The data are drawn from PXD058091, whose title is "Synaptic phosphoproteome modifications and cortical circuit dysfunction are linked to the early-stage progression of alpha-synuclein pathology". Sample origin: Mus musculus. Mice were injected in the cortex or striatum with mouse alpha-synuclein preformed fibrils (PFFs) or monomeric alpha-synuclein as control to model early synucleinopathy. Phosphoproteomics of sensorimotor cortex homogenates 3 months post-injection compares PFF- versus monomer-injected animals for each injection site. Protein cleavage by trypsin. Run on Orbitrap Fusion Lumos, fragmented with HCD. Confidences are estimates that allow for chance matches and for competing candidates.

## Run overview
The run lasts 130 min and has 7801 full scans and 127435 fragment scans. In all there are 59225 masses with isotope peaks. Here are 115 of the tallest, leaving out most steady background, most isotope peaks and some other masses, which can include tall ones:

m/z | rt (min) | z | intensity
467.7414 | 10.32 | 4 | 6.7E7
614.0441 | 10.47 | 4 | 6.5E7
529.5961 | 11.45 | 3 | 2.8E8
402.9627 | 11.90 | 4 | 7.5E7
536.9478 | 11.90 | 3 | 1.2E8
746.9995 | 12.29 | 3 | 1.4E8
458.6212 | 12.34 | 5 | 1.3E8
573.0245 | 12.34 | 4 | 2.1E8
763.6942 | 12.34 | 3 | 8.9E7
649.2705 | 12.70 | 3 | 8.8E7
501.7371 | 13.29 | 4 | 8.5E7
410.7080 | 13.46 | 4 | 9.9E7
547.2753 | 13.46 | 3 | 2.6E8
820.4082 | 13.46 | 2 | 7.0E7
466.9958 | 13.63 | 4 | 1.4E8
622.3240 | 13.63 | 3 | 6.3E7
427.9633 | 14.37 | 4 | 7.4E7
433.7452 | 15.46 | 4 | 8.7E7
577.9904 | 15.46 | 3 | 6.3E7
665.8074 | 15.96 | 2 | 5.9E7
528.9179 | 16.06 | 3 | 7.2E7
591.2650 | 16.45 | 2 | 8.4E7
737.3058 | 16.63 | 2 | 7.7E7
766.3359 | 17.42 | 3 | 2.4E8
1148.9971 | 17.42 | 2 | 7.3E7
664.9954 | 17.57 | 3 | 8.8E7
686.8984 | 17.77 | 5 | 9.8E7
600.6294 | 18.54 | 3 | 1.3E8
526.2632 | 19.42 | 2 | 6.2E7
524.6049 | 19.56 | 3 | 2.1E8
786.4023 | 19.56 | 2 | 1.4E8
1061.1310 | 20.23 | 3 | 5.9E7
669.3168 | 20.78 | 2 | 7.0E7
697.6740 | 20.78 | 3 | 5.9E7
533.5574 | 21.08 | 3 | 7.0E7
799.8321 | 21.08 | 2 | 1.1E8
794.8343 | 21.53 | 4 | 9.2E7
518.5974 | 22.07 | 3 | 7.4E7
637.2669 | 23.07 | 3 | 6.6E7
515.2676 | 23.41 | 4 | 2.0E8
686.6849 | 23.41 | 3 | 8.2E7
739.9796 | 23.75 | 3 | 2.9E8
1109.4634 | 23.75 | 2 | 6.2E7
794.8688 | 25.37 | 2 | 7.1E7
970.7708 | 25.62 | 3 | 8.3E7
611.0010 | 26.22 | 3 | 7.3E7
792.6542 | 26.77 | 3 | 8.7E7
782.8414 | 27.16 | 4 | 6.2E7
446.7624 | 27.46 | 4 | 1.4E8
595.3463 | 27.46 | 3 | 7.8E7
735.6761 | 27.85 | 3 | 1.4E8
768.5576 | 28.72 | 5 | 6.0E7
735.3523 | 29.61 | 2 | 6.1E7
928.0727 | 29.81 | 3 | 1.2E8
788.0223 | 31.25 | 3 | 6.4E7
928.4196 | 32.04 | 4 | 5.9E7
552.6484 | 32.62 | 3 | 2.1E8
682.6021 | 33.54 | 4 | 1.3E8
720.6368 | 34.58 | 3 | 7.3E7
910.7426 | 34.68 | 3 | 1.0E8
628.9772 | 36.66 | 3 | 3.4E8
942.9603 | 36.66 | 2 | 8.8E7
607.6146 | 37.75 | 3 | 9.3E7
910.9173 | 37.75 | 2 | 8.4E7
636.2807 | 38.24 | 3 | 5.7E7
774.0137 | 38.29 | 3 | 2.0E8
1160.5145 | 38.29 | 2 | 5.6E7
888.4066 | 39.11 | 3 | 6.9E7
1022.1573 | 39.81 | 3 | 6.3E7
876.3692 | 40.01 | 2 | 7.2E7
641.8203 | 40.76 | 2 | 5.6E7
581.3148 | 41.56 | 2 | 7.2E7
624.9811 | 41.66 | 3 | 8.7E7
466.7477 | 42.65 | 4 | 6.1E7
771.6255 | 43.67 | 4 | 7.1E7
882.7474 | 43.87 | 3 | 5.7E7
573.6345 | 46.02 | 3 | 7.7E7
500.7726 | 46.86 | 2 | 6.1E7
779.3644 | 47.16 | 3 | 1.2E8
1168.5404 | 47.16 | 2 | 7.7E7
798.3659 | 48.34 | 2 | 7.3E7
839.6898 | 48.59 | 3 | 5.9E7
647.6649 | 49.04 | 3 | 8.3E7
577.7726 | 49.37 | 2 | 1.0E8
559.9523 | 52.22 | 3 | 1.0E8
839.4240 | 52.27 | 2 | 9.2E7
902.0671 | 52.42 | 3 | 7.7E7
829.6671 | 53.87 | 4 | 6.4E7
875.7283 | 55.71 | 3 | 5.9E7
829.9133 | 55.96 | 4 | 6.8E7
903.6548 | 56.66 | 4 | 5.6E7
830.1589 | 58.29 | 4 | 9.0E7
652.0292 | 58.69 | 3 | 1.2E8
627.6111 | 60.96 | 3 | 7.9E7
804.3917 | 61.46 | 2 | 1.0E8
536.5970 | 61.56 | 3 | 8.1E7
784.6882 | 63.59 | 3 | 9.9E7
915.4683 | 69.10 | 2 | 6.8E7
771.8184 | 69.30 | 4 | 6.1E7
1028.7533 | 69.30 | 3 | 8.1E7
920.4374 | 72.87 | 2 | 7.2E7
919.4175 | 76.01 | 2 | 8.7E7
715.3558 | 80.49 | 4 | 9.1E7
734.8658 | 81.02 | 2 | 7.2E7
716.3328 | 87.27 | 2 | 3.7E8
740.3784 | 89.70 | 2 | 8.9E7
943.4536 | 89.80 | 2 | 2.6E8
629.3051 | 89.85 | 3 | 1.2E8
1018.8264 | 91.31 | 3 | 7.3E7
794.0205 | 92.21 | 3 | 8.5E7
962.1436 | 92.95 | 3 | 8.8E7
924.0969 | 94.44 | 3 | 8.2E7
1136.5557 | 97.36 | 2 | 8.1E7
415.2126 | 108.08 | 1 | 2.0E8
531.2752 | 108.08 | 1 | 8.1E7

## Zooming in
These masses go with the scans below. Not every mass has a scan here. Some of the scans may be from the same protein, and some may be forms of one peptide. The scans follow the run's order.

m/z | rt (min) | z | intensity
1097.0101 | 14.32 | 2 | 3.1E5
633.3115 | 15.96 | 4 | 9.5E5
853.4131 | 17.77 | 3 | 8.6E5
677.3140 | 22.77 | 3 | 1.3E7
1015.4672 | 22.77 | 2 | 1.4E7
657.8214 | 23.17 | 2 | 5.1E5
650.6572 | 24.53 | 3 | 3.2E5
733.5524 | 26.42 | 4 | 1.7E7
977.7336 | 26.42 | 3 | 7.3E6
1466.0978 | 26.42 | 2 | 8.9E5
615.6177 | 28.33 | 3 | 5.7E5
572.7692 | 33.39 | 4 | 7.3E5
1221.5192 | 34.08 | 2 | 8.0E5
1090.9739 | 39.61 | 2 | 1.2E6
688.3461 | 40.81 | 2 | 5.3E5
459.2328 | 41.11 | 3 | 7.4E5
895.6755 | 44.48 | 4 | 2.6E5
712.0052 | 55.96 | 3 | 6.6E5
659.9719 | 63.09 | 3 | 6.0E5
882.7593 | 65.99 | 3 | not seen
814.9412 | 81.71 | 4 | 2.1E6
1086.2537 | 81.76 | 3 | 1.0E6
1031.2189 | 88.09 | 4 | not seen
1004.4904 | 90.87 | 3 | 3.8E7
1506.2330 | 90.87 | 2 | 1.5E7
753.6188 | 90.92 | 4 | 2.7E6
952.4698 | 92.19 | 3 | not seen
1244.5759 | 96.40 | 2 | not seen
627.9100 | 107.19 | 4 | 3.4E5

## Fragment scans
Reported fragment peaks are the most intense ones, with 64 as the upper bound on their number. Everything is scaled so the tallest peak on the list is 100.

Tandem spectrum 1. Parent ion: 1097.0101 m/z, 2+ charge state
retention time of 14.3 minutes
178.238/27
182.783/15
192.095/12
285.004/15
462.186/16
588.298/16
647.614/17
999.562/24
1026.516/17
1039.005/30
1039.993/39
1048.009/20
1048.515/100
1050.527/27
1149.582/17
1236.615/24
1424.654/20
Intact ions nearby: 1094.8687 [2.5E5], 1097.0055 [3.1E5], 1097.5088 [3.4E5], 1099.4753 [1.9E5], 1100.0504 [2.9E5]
Marked peaks:
1050.527,y10
1149.582,y11
1236.615,y12
588.298,b5
1048.009,parent-H3PO4++
Possible peptides:
  KEDSKTS[Phospho]TSVTSVNQASTSR (prob. 20%)
  KEDSKT[Phospho]STSVTSVNQASTSR (prob. 20%)
  KEDS[Phospho]KTSTSVTSVNQASTSR (prob. 10%)
  KEDSKTST[Phospho]SVTSVNQASTSR (prob. 5%)

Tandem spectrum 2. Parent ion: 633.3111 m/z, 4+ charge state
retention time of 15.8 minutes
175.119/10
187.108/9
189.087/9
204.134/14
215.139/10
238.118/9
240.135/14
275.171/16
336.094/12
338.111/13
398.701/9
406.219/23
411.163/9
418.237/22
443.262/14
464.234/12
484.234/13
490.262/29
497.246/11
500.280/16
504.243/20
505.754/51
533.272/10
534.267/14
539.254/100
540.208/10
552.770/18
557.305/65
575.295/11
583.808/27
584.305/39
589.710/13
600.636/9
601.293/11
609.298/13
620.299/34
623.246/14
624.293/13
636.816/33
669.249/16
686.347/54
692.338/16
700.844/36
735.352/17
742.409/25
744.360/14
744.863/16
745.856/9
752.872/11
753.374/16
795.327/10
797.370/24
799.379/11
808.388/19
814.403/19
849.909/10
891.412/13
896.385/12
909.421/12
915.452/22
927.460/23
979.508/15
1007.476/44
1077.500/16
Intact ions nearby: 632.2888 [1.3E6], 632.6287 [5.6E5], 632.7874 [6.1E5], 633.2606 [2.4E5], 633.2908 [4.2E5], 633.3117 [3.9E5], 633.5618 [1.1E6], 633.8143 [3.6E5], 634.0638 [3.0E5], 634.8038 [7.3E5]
Marked peaks:
204.134,y2
275.171,y3
443.262,y5
500.280,y6
557.305,y7
686.347,y8
814.403,y9
915.452,y10
411.163,b4
540.208,b5
669.249,b6
1007.476,b9
504.243,b9++
552.770,b10++
601.293,b11++
636.816,b12++
700.844,b13++
744.360,b14++
808.388,b15++
539.254,b15+++
187.108,y2-NH3
797.370,y9-NH3
398.701,y9-H2O++
753.374,y16-H2O++
692.338,b13-NH3++
735.352,b14-H2O++
799.379,b15-H2O++
849.909,b16-H2O++
189.087,a2
240.135,internal PAA
609.298,internal PPAQSQ
744.863,b14++ M+1
Possible peptides:
  SEGHEEKPLPPAQSQTQEGGPAAGK (prob. 99%)

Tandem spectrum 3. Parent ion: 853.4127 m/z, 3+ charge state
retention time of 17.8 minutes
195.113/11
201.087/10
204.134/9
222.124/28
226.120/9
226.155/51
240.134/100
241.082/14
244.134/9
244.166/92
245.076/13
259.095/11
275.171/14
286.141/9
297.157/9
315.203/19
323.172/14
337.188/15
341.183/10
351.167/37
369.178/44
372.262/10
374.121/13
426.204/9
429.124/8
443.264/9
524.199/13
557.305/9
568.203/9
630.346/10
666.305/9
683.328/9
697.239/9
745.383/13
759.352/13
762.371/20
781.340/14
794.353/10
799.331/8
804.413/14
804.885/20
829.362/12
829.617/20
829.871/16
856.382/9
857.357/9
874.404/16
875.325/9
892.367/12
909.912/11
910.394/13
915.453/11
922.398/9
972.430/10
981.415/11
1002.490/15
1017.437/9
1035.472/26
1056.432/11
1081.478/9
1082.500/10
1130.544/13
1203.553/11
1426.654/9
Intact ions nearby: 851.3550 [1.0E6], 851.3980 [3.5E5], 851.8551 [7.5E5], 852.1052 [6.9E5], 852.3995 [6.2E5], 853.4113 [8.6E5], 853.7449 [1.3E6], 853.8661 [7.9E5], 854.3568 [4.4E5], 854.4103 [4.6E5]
Marked peaks:
204.134,y2
275.171,y3
443.264,y5
557.305,y7
915.453,y10
1130.544,y12
762.371,y16++
245.076,b2
568.203,b5
697.239,b6
922.398,b8
1035.472,b9
Possible peptides:
  [Formyl]-SEGHEEKPLPPAQSQTQEGGPAAGK (prob. 25%)

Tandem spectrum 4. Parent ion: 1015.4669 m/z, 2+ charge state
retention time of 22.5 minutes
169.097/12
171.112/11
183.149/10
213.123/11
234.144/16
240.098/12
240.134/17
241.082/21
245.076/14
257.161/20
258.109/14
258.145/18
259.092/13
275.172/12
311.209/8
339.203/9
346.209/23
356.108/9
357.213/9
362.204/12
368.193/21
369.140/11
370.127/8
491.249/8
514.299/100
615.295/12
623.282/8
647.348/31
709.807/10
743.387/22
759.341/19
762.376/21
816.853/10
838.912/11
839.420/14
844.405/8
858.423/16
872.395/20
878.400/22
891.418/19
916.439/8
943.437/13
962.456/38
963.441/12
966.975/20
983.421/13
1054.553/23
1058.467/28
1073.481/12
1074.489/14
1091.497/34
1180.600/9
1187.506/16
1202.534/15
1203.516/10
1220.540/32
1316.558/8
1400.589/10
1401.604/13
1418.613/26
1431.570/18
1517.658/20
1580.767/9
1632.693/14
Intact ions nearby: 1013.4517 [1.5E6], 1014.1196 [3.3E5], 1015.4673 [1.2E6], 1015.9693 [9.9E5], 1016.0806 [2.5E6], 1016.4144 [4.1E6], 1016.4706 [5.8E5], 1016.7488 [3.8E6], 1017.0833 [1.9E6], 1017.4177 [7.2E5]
Marked peaks:
275.172,y2
346.209,y3
514.299,y5
858.423,y8
1054.553,y10
257.161,y2-H2O
258.145,y2-NH3
1180.600,y12-H3PO4
838.912,y17-H3PO4++
878.400,b10-H3PO4
171.112,a2
240.134,internal PAA
368.193,internal QPAA
839.420,y17-H3PO4++ M+1
Possible peptides:
  TPGPPSSQGS[Phospho]PVDTQPAAQK (prob. 85%)

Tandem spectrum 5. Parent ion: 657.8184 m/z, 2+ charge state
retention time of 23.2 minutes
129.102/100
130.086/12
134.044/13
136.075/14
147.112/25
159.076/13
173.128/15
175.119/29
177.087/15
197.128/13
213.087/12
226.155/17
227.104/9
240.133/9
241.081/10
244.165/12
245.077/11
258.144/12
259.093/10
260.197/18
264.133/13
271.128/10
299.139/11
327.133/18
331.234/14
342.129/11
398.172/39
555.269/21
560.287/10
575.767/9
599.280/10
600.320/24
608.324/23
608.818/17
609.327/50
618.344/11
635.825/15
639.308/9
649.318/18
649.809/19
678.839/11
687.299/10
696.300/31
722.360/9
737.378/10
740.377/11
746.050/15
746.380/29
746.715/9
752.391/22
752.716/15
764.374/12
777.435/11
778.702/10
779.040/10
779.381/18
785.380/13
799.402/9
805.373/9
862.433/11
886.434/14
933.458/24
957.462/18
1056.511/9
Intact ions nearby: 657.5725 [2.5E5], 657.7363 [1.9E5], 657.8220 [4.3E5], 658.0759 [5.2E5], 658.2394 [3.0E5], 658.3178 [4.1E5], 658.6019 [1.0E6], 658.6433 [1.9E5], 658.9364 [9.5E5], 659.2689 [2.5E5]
Marked peaks:
175.119,y1
599.280,y5
799.402,y7
886.434,y8
957.462,y9
259.093,b2
241.081,b2-H2O
785.380,b8-H2O
136.075,imm. Y
Possible peptides:
  EEVASTVSSSYR (prob. 80%)

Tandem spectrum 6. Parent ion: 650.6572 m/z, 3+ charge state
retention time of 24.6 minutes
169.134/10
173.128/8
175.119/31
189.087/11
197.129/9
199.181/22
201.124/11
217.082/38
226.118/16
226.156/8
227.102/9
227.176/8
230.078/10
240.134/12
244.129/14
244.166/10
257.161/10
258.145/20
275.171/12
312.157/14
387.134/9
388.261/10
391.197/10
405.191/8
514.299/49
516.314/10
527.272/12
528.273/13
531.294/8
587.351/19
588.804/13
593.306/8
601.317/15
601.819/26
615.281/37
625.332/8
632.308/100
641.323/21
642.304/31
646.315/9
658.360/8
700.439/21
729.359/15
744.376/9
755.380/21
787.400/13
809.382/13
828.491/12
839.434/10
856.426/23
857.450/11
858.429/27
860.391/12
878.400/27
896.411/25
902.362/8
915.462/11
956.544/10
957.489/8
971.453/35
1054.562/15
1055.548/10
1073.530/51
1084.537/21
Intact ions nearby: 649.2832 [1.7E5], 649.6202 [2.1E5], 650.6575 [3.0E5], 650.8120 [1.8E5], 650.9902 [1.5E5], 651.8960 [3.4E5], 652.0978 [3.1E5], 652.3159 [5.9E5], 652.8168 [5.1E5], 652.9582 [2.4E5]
Against scan 4, the neutral mass is about 79.97 Da lighter. Shared peaks include scan 4's y2, y5, y8 and y10.
Marked peaks:
275.171,y2
514.299,y5
858.429,y8
957.489,y9
1054.562,y10
809.382,b9
896.411,b10
257.161,y2-H2O
258.145,y2-NH3
625.332,y6-NH3
878.400,b10-H2O
Possible peptides:
  TPGPPSSQGSPVDTQPAAQK (prob. 90%)
Apparently also in the isolation window: SELDTIDSQHR (2+), giving y1 175.119, b2 217.082, y4 527.272, y6 755.380, y7 856.426, y8 971.453, y9 1084.537

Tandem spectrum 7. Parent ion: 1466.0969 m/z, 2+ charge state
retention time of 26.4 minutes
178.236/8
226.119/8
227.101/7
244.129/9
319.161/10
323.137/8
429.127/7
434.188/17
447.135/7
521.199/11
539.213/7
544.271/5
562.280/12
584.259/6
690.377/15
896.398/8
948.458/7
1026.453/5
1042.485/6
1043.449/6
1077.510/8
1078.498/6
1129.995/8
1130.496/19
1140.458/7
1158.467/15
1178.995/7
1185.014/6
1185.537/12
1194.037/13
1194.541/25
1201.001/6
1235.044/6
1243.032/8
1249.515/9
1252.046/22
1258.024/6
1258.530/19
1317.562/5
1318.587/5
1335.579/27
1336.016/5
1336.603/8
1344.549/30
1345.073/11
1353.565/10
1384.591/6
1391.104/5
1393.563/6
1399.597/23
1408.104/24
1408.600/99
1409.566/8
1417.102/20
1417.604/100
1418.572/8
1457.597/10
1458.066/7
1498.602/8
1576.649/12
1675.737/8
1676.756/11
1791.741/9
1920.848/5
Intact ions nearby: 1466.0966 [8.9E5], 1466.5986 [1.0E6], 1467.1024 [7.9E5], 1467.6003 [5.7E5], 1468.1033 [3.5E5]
Marked peaks:
319.161,y3
434.188,y4
562.280,y5
690.377,y6
948.458,y8
1077.510,y9
1335.579,y11
1178.995,y20++
1243.032,y21++
447.135,b4
1043.449,b9
1158.467,b10
1249.515,b21++
244.129,y2-H2O
544.271,y5-H2O
1317.562,y11-H2O
1318.587,y11-NH3
1576.649,y14-H3PO4
1675.737,y15-H3PO4
1129.995,y20-H3PO4++
1194.037,y21-H3PO4++
429.127,b4-H2O
896.398,b8-H2O
1140.458,b10-H2O
1498.602,b14-H3PO4
1258.024,b22-H3PO4++
1417.102,parent-H3PO4++
1457.597,parent-NH3++
584.259,internal PEIED
1130.496,y20-H3PO4++ M+1
1194.541,y21-H3PO4++ M+1
Possible peptides:
  ESDDKPEIEDVGS[Phospho]DEEEEEKKDGDK (prob. 99%)

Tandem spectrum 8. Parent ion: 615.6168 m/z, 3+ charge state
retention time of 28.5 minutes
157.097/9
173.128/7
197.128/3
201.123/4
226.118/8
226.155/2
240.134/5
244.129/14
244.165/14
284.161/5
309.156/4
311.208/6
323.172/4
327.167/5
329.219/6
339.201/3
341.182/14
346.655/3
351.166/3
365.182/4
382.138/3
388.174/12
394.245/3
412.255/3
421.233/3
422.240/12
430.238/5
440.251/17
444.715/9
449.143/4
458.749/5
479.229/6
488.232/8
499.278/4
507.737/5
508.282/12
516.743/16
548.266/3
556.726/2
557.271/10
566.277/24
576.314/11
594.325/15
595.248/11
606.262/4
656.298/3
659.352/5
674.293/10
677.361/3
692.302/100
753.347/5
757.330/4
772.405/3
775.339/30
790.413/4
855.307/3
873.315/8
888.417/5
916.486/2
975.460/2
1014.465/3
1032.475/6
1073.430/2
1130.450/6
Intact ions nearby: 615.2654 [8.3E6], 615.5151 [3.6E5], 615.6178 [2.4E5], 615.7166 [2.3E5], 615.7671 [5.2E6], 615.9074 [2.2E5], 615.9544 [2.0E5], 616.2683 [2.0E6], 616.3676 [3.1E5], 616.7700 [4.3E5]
Marked peaks:
674.293,y4
775.339,y5
388.174,y5++
888.417,y6
444.715,y6++
975.460,y7
488.232,y7++
757.330,y5-H2O
479.229,y7-H2O++
Possible peptides:
  [Gln->pyro-Glu]-QAIVGSDESSITKQY[Phospho]R (prob. 90%)

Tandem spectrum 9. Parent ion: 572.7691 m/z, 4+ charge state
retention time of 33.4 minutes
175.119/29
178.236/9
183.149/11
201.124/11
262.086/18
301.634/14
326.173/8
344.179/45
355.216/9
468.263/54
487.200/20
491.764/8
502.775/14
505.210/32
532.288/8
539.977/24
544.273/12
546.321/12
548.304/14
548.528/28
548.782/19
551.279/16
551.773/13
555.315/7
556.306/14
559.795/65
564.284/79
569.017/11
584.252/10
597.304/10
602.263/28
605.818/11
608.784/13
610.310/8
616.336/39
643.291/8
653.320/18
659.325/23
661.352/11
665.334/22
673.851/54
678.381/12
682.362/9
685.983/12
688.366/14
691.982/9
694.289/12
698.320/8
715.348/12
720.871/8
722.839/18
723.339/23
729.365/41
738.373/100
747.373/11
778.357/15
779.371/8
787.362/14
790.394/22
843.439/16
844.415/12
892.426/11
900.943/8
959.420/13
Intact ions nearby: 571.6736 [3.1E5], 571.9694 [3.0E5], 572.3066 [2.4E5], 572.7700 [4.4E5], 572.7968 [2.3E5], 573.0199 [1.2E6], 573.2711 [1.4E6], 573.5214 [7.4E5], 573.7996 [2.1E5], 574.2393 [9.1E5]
Marked peaks:
175.119,y1
355.216,y5++
468.263,y7++
608.784,y9++
665.334,y10++
722.839,y11++
787.362,y12++
892.426,y14++
262.086,b2
505.210,b4
602.263,b5
301.634,b5++
715.348,b6
959.420,b8
502.775,y8-H3PO4++
559.795,y9-H3PO4++
616.336,y10-H3PO4++
673.851,y11-H3PO4++
738.373,y12-H3PO4++
778.357,y12-H2O++
843.439,y14-H3PO4++
487.200,b4-H2O
584.252,b5-H2O
698.320,b6-NH3
326.173,internal DPI
723.339,y11++ M+1
Possible peptides:
  TC[Carbamidomethyl]KDPIEDINS[Phospho]PEHIQRR (prob. 99%)

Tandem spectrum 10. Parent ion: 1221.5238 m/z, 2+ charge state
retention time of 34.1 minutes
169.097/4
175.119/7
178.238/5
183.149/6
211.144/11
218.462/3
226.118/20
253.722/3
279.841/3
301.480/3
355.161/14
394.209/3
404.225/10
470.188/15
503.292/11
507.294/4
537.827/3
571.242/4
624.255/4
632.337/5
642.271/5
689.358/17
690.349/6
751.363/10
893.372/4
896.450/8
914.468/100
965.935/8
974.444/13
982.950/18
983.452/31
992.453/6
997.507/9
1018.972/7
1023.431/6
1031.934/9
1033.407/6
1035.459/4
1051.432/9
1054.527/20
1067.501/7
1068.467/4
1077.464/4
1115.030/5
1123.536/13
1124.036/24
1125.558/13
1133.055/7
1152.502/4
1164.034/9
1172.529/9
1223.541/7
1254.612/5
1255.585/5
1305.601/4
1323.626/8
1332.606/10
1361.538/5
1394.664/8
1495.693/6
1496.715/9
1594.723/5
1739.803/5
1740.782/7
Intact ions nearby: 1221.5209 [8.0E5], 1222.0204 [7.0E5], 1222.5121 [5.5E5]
Marked peaks:
175.119,y1
404.225,y3
503.292,y4
632.337,y5
689.358,y6
914.468,y8
1152.502,y10
1223.541,y11
211.144,b2
507.294,b5
751.363,b7
896.450,y8-H2O
997.507,y9-H3PO4
1077.464,y9-H2O
1054.527,y10-H3PO4
1125.558,y11-H3PO4
1254.612,y12-H3PO4
1031.934,y19-H3PO4++
183.149,a2
1172.529,parent-H3PO4++
169.097,internal PA
226.118,internal PQ
355.161,internal PQE
394.209,internal PAPQ
470.188,internal PQED
Possible peptides:
  LPAPQEDT[Phospho]ASEAGT[Phospho]PQGEVQTR (prob. 55%)
  LPAPQEDTAS[Phospho]EAGT[Phospho]PQGEVQTR (prob. 45%)

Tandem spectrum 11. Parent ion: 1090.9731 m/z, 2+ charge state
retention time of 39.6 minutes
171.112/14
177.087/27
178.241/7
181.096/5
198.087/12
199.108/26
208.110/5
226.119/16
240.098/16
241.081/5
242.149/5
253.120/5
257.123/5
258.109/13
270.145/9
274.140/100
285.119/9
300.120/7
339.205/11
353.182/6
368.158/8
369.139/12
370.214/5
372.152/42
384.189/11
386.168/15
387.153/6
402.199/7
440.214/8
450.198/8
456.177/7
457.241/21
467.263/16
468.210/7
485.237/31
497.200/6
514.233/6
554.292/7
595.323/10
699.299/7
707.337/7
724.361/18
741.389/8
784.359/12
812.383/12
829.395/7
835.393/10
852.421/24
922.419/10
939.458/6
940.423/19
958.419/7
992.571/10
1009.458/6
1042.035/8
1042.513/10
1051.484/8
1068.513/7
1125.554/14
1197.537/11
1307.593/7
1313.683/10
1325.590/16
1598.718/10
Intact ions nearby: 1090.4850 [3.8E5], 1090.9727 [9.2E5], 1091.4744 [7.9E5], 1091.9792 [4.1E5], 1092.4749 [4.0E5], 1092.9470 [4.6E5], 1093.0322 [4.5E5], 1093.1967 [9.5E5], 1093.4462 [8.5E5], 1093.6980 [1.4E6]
Marked peaks:
177.087,y2
274.140,y3
402.199,y4
1125.554,y10
1598.718,y15
384.189,y4-H2O
285.119,b3-H3PO4
372.152,b4-H3PO4
485.237,b5-H3PO4
958.419,b10-H3PO4
300.120,internal PSD
339.205,internal PQL
368.158,internal QQE-H2O
386.168,internal QQE
387.153,internal PSDS
467.263,internal PQLQ
595.323,internal PQLQQ
724.361,internal PQLQQE
Possible peptides:
  S[Phospho]SQSLPSDSSPQLQQEQPTG (prob. 30%)
  SSQSLPSDSS[Phospho]PQLQQEQPTG (prob. 20%)
  SSQS[Phospho]LPSDSSPQLQQEQPTG (prob. 20%)
  SS[Phospho]QSLPSDSSPQLQQEQPTG (prob. 5%)

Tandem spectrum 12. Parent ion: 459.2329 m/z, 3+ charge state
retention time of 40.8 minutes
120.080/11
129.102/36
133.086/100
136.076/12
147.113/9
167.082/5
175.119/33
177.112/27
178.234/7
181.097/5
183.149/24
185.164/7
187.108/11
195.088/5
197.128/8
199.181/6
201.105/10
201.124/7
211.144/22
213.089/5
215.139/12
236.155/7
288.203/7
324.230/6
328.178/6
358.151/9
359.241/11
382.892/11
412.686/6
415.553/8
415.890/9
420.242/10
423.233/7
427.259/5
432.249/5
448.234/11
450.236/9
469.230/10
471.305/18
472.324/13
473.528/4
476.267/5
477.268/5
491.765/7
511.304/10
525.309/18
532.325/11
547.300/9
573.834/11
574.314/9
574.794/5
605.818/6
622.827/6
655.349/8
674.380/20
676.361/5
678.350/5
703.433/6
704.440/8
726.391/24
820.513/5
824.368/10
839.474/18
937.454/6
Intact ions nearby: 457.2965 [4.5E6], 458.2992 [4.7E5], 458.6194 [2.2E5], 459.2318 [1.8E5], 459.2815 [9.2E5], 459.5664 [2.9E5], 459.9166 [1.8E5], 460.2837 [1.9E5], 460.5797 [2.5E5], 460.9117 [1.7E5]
Marked peaks:
175.119,y1
471.305,y4
236.155,y4++
824.368,y7
412.686,y7++
937.454,y8
469.230,y8++
622.827,y11++
415.553,y11+++
655.349,y6-H3PO4
328.178,y6-H3PO4++
726.391,y7-H3PO4
839.474,y8-H3PO4
420.242,y8-H3PO4++
525.309,y10-H3PO4++
573.834,y11-H3PO4++
201.105,a2
324.230,internal PLI
415.890,y11+++ M+1
Possible peptides:
  MPPLIADS[Phospho]PKAR (prob. 99%)

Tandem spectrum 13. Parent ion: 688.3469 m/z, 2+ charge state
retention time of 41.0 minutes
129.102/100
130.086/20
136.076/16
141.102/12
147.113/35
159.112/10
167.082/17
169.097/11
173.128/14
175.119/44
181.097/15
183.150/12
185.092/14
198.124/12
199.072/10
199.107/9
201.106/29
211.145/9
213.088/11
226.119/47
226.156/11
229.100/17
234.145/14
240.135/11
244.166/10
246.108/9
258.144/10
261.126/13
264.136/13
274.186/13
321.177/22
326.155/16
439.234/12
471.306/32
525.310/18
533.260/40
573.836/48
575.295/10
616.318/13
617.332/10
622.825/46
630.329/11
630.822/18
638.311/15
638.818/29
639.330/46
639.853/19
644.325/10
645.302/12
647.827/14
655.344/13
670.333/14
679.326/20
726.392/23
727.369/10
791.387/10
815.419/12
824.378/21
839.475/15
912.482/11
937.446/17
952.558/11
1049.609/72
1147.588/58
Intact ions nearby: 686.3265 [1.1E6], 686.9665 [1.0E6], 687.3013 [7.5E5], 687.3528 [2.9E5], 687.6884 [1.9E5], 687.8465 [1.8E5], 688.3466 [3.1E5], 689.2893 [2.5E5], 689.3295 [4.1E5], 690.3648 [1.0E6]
The same neutral mass as scan 12, in a different charge state and at about the same time. Shared peaks include that scan's y1, y4, y7, y8 and y11++.
Marked peaks:
175.119,y1
471.306,y4
638.311,y5
824.378,y7
937.446,y8
1147.588,y10
622.825,y11++
229.100,b2
326.155,b3
439.234,b4
655.344,y6-H3PO4
726.392,y7-H3PO4
839.475,y8-H3PO4
952.558,y9-H3PO4
1049.609,y10-H3PO4
525.310,y10-H3PO4++
573.836,y11-H3PO4++
201.106,a2
679.326,parent-H2O++
183.150,internal PL-CO
211.145,internal PL
226.156,internal PK
Possible peptides:
  MPPLIADS[Phospho]PKAR (prob. 99%)

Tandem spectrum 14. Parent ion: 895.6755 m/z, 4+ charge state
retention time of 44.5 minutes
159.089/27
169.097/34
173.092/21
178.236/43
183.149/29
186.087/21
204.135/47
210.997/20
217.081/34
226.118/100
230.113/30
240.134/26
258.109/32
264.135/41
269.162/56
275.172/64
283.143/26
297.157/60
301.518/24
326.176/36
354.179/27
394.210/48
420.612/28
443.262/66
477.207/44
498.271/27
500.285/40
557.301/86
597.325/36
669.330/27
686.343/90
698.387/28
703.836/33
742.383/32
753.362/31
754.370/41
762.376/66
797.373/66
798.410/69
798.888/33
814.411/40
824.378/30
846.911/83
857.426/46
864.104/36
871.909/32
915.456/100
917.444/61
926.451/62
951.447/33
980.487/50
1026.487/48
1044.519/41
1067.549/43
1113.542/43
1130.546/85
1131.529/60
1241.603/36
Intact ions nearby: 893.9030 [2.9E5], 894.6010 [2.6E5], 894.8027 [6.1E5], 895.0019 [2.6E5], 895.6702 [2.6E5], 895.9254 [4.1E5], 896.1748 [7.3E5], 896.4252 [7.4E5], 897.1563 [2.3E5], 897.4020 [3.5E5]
Relative to scan 2, this peptide measures about 1049.46 Da heavier. The peaks in common include scan 2's y2, y3, y5, y6, y7, y8, y9 and y10.
Marked peaks:
204.135,y2
275.172,y3
443.262,y5
500.285,y6
557.301,y7
686.343,y8
814.411,y9
915.456,y10
1130.546,y12
762.376,y16++
226.118,b3
297.157,b4
669.330,y8-NH3
797.373,y9-NH3
1026.487,y11-NH3
753.362,y16-H2O++
269.162,a4
240.134,internal PAA
283.143,internal GGPA
394.210,internal PPAQ
159.089,imm. W
Possible peptides:
  AGPAWMVTRS[Phospho]EGHEEKPLPPAQSQTQEGGPAAGK (prob. 55%)
  AGPAWMVT[Phospho]RSEGHEEKPLPPAQSQTQEGGPAAGK (prob. 35%)

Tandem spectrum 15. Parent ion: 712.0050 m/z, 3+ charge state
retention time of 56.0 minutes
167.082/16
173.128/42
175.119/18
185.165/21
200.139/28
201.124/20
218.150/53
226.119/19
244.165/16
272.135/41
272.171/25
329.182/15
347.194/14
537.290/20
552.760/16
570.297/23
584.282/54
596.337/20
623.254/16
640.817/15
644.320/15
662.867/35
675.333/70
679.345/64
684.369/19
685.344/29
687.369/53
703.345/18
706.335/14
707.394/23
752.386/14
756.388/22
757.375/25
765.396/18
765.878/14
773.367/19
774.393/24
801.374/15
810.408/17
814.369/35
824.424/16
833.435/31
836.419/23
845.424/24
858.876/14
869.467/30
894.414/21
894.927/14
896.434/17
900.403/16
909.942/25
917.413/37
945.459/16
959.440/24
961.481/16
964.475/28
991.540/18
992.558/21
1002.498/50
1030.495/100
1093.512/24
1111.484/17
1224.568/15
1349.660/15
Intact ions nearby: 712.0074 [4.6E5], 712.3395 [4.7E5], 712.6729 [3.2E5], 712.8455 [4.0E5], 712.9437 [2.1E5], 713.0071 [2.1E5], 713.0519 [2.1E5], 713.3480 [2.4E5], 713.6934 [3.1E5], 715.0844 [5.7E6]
Marked peaks:
218.150,y2
347.194,y3
687.369,y7
552.760,y10++
272.135,b2
644.320,b5
773.367,b6
917.413,b8
1030.495,b9
584.282,b10++
640.817,b11++
894.414,b16++
200.139,y2-H2O
201.124,y2-NH3
329.182,y3-H2O
756.388,y8-H3PO4
869.467,y9-H3PO4
801.374,y15-NH3++
1349.660,b12-H3PO4
675.333,b12-H3PO4++
774.393,b14-H3PO4++
814.369,b14-H2O++
845.424,b16-H3PO4++
909.942,b17-H3PO4++
945.459,b18-H3PO4++
1002.498,a9
679.345,parent-H3PO4+++
706.335,parent-NH3+++
Possible peptides:
  RDPFQESGLHLS[Phospho]PTAAEAK (prob. 99%)

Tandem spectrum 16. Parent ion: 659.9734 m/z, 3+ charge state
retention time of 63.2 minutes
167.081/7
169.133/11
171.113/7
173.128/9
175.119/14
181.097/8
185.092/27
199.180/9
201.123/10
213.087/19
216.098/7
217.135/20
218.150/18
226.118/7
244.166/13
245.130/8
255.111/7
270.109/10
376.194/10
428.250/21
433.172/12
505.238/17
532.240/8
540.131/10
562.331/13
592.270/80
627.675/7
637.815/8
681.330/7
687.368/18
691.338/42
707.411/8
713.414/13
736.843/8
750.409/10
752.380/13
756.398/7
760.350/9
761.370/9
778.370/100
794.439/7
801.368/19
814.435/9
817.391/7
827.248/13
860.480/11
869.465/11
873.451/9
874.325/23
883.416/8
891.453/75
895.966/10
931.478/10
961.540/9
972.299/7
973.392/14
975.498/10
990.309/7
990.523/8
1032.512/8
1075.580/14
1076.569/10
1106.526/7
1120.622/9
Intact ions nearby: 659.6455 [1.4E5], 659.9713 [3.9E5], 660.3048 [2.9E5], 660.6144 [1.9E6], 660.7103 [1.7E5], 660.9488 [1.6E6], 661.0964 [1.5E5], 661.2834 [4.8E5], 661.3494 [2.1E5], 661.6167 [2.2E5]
Marked peaks:
218.150,y2
687.368,y7
637.815,y12++
681.330,y13++
883.416,y16++
213.087,b2
201.123,y2-NH3
756.398,y8-H3PO4
869.465,y9-H3PO4
736.843,y14-H2O++
801.368,y15-NH3++
1106.526,b10-H2O
185.092,a2
Possible peptides:
  DPFQESGLHLS[Phospho]PTAAEAK (prob. 90%)

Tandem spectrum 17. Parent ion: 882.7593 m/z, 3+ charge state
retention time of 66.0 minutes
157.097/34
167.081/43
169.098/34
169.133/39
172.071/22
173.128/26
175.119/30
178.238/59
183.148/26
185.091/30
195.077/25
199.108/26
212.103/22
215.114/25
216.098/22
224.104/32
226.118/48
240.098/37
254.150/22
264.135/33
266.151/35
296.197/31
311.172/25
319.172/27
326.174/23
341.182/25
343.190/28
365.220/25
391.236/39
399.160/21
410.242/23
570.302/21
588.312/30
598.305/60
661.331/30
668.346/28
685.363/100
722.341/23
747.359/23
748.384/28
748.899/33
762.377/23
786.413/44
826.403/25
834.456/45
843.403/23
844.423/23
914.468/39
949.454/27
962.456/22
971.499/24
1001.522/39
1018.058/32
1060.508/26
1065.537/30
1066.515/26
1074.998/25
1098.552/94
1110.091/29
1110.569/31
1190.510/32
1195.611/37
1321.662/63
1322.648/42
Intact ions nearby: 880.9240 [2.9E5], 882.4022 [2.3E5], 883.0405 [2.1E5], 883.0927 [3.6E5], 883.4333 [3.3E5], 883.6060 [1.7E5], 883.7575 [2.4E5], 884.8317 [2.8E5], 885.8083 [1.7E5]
Marked peaks:
175.119,y1
588.312,y5
685.363,y6
343.190,y6++
786.413,y7
914.468,y9
1098.552,y11
1195.611,y12
598.305,y12++
172.071,b3
570.302,y5-H2O
668.346,y6-NH3
1321.662,y14-H3PO4
661.331,y14-H3PO4++
1110.091,y23-H3PO4++
399.160,b6-H2O
1110.569,b13-H2O
216.098,internal GAS
266.151,internal PAP
296.197,internal PVV
365.220,internal PAPV
Possible peptides:
  GGGASSPAPVVFTVGS[Phospho]PPSGATPPQSTR (prob. 80%)
  GGGASS[Phospho]PAPVVFTVGSPPSGATPPQSTR (prob. 5%)

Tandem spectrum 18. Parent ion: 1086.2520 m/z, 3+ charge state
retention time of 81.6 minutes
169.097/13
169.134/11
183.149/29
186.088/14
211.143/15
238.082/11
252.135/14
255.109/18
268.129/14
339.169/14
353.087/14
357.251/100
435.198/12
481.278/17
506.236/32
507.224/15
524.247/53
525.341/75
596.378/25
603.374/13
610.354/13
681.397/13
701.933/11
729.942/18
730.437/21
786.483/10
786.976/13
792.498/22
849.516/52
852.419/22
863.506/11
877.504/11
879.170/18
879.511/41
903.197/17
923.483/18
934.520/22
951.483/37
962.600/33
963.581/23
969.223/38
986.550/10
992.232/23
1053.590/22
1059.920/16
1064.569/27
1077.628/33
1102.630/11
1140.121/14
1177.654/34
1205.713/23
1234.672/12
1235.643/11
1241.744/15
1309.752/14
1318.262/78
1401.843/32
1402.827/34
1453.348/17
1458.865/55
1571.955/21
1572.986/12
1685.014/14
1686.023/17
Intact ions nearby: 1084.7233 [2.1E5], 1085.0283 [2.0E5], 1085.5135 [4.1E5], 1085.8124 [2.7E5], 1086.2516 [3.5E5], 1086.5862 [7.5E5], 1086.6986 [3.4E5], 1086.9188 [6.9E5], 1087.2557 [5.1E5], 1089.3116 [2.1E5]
Marked peaks:
357.251,y3
525.341,y5
596.378,y6
792.498,y8
849.516,y9
962.600,y10
1077.628,y11
1205.713,y12
603.374,y12++
1401.843,y14
1458.865,y15
729.942,y15++
1571.955,y16
786.483,y16++
1685.014,y17
1318.262,y27++
186.088,b2
353.087,b3
1309.752,y27-NH3++
255.109,b3-H3PO4
524.247,b6-H3PO4
1053.590,parent-H3PO4+++
169.097,internal AP
183.149,internal PI-CO
211.143,internal PI
252.135,internal PGP
481.278,internal PGPTK
610.354,internal PVKDLG
730.437,y15++ M+1
1686.023,y17 M+1
Possible peptides:
  GQS[Phospho]PTAPGPTKDQGAVLLGPVKDLGPVAPAPIK (prob. 90%)

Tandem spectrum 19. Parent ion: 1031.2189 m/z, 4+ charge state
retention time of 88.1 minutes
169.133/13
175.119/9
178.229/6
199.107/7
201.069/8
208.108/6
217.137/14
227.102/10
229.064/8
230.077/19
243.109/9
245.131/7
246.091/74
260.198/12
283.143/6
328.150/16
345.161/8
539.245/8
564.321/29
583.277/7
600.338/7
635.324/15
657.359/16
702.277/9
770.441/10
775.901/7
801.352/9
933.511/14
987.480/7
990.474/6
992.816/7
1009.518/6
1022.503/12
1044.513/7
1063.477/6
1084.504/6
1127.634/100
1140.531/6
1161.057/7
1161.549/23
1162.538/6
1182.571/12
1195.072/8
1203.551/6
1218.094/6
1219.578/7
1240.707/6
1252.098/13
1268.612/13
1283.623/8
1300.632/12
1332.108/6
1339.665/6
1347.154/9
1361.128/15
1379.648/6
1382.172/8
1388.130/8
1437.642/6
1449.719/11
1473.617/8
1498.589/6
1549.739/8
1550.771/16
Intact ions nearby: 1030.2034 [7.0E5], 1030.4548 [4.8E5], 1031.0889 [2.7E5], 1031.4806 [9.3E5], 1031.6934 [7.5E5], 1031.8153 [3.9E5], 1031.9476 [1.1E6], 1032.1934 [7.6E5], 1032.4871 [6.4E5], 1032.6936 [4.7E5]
Marked peaks:
175.119,y1
635.324,y5
933.511,y8
1127.634,y10
564.321,y10++
1240.707,y11
1203.551,y22++
1252.098,y23++
1300.632,y24++
245.131,b2
1268.612,b11
1195.072,y22-NH3++
217.137,a2
Possible peptides:
  IMNQASEFYLASS[Phospho]PPSGSFMDDSAMHIPPGLKPHPER (prob. 50%)
  IMNQAS[Phospho]EFYLASSPPSGSFMDDSAMHIPPGLKPHPER (prob. 15%)
  IMNQASEFY[Phospho]LASSPPSGSFMDDSAMHIPPGLKPHPER (prob. 10%)
  IMNQASEFYLAS[Phospho]SPPSGSFMDDSAMHIPPGLKPHPER (prob. 10%)

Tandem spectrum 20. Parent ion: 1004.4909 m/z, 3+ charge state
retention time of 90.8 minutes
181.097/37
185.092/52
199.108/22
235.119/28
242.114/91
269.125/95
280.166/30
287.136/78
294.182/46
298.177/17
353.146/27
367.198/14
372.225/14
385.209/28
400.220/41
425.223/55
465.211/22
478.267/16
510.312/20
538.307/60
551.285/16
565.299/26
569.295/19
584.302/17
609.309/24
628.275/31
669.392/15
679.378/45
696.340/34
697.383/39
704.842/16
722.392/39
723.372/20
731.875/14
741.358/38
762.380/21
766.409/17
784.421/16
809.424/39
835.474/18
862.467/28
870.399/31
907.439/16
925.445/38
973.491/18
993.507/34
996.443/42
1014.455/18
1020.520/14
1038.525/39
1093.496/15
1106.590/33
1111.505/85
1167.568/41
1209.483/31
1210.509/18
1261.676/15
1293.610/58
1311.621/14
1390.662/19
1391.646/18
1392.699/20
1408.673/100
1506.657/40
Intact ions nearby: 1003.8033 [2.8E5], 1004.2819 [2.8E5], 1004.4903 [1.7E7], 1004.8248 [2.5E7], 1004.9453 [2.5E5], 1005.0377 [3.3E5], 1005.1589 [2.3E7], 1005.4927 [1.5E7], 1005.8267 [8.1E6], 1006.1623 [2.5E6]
Marked peaks:
1209.483,y10
1506.657,y13
287.136,b3
400.220,b4
697.383,b7
784.421,b8
1261.676,b13
185.092,y2-H3PO4
242.114,y3-H3PO4
1014.455,y9-H3PO4
1111.505,y10-H3PO4
1311.621,y12-H3PO4
1408.673,y13-H3PO4
704.842,y13-H3PO4++
973.491,y18-H3PO4++
269.125,b3-H2O
679.378,b7-H2O
766.409,b8-H2O
372.225,a4
669.392,a7
280.166,internal PTV-H2O
294.182,internal PPV
298.177,internal PTV
385.209,internal PTVS
425.223,internal PPVM
465.211,internal PHTE
478.267,internal PSPPV
538.307,internal PPVMI
569.295,internal PTVSPS
609.309,internal PSPPVM
628.275,internal PHTEY
741.358,internal PHTEYI
Possible peptides:
  GTQLPTVSPSPPVMIPTVPHTEYIEGS[Phospho]P (prob. 85%)

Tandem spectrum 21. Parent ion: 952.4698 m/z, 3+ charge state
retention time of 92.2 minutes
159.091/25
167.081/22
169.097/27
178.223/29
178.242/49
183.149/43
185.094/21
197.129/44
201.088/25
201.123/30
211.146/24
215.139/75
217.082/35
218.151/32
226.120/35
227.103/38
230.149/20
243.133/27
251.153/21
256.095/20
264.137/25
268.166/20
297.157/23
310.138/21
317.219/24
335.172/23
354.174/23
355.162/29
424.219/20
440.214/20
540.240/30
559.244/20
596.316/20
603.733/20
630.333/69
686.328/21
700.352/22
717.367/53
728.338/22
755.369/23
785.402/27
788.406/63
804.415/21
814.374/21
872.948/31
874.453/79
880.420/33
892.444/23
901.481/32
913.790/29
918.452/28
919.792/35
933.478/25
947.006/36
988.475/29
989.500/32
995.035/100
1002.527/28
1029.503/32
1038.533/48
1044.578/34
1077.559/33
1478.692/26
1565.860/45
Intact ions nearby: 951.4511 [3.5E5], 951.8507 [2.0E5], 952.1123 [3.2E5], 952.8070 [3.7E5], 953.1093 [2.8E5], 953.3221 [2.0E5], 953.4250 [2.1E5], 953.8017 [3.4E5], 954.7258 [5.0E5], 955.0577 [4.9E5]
Marked peaks:
630.333,y5
717.367,y6
788.406,y7
901.481,y8
1038.533,y9
1565.860,y14
995.035,y19++
217.082,b2
700.352,y6-NH3
596.316,y11-NH3++
256.095,b3-H2O
540.240,b7-H2O
919.792,parent-H3PO4+++
424.219,internal PPAAS
Possible peptides:
  ESGLGGGAAS[Phospho]PPAASPFLGLHIASPPNFR (prob. 85%)

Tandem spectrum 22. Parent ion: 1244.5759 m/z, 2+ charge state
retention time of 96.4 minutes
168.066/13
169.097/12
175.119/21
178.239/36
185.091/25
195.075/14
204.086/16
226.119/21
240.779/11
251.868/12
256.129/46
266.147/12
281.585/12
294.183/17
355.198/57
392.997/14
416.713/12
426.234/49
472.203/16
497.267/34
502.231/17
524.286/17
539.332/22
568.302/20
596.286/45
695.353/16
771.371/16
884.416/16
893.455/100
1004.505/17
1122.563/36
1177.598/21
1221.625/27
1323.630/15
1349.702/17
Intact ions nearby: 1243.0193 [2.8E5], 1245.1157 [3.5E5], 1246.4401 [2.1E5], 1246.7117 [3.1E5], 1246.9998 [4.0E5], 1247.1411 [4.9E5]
Marked peaks: none made
Possible peptides: no peptide assigned

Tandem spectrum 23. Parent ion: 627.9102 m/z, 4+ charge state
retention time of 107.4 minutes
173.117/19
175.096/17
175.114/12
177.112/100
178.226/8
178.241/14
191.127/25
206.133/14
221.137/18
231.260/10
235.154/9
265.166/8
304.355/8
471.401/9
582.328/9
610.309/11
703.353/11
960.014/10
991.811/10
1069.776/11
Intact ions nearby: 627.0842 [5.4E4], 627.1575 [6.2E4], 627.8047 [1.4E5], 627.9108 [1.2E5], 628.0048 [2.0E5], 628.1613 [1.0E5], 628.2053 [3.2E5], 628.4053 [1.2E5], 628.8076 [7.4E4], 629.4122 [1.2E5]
Marked peaks: none made
Possible peptides: no confident match

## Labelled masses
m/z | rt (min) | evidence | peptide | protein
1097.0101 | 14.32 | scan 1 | KEDSKTS[Phospho]TSVTSVNQASTSR (only a guess) | Gabbr2, if the peptide is right
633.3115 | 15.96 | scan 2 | SEGHEEKPLPPAQSQTQEGGPAAGK | Map6
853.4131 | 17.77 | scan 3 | [Formyl]-SEGHEEKPLPPAQSQTQEGGPAAGK (only a guess) | Map6, if the peptide is right
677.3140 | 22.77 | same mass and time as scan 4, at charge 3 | TPGPPSSQGS[Phospho]PVDTQPAAQK | Synj1
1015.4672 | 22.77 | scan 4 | TPGPPSSQGS[Phospho]PVDTQPAAQK | Synj1
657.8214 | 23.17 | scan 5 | EEVASTVSSSYR (uncertain) | Map6, if the peptide is right
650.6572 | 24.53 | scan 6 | TPGPPSSQGSPVDTQPAAQK | Synj1
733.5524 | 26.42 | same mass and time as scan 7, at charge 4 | ESDDKPEIEDVGS[Phospho]DEEEEEKKDGDK | Hsp90aa1
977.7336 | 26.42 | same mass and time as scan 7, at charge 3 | ESDDKPEIEDVGS[Phospho]DEEEEEKKDGDK | Hsp90aa1
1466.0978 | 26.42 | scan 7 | ESDDKPEIEDVGS[Phospho]DEEEEEKKDGDK | Hsp90aa1
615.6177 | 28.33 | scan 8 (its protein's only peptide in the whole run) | [Gln->pyro-Glu]-QAIVGSDESSITKQY[Phospho]R | Ifi44l (rests on one peptide)
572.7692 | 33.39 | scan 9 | TC[Carbamidomethyl]KDPIEDINS[Phospho]PEHIQRR | Gabbr2
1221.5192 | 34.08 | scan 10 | LPAPQEDT[Phospho]ASEAGT[Phospho]PQGEVQTR (site uncertain) | Raly
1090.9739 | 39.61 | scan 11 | S[Phospho]SQSLPSDSSPQLQQEQPTG (only a guess) | Synj1, if the peptide is right
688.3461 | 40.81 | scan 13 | MPPLIADS[Phospho]PKAR | Prkaa2
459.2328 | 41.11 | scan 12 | MPPLIADS[Phospho]PKAR | Prkaa2
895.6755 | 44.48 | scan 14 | AGPAWMVTRS[Phospho]EGHEEKPLPPAQSQTQEGGPAAGK (site uncertain) | Map6
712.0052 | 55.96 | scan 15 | RDPFQESGLHLS[Phospho]PTAAEAK | Nherf2
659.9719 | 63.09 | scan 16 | DPFQESGLHLS[Phospho]PTAAEAK | Nherf2
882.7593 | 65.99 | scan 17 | GGGASSPAPVVFTVGS[Phospho]PPSGATPPQSTR (site uncertain) | Ulk1
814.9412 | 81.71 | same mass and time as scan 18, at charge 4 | GQS[Phospho]PTAPGPTKDQGAVLLGPVKDLGPVAPAPIK | Map6
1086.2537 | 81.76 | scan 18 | GQS[Phospho]PTAPGPTKDQGAVLLGPVKDLGPVAPAPIK | Map6
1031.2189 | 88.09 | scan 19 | IMNQASEFYLASS[Phospho]PPSGSFMDDSAMHIPPGLKPHPER (site uncertain) | Prkaa2
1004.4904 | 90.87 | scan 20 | GTQLPTVSPSPPVMIPTVPHTEYIEGS[Phospho]P | Map6
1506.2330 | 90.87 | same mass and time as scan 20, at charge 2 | GTQLPTVSPSPPVMIPTVPHTEYIEGS[Phospho]P | Map6
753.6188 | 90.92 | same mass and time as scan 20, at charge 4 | GTQLPTVSPSPPVMIPTVPHTEYIEGS[Phospho]P | Map6
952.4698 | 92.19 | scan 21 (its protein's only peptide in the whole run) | ESGLGGGAAS[Phospho]PPAASPFLGLHIASPPNFR | Mapk8ip1 (rests on one peptide)
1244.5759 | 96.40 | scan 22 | not assigned | -
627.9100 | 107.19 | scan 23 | not assigned | -

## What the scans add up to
- Scans 2, 14, 18 and 20: 4 peptides of Microtubule-associated protein 6 (Map6, Q7TSJ2). These scans cover residues 285-318, 630-662 and 879-906 of its 906 residues. Scans 3 and 5 may belong here too.
- Scans 12, 13 and 19: 2 peptides of 5'-AMP-activated protein kinase catalytic subunit alpha-2 (Prkaa2, Q8BRK8). These scans cover residues 333-381 of its 552 residues.
- Scans 15 and 16: 2 peptides of Na(+)/H(+) exchange regulatory cofactor NHE-RF2 (Nherf2, Q9JHL1). These scans cover residues 292-310 of its 337 residues.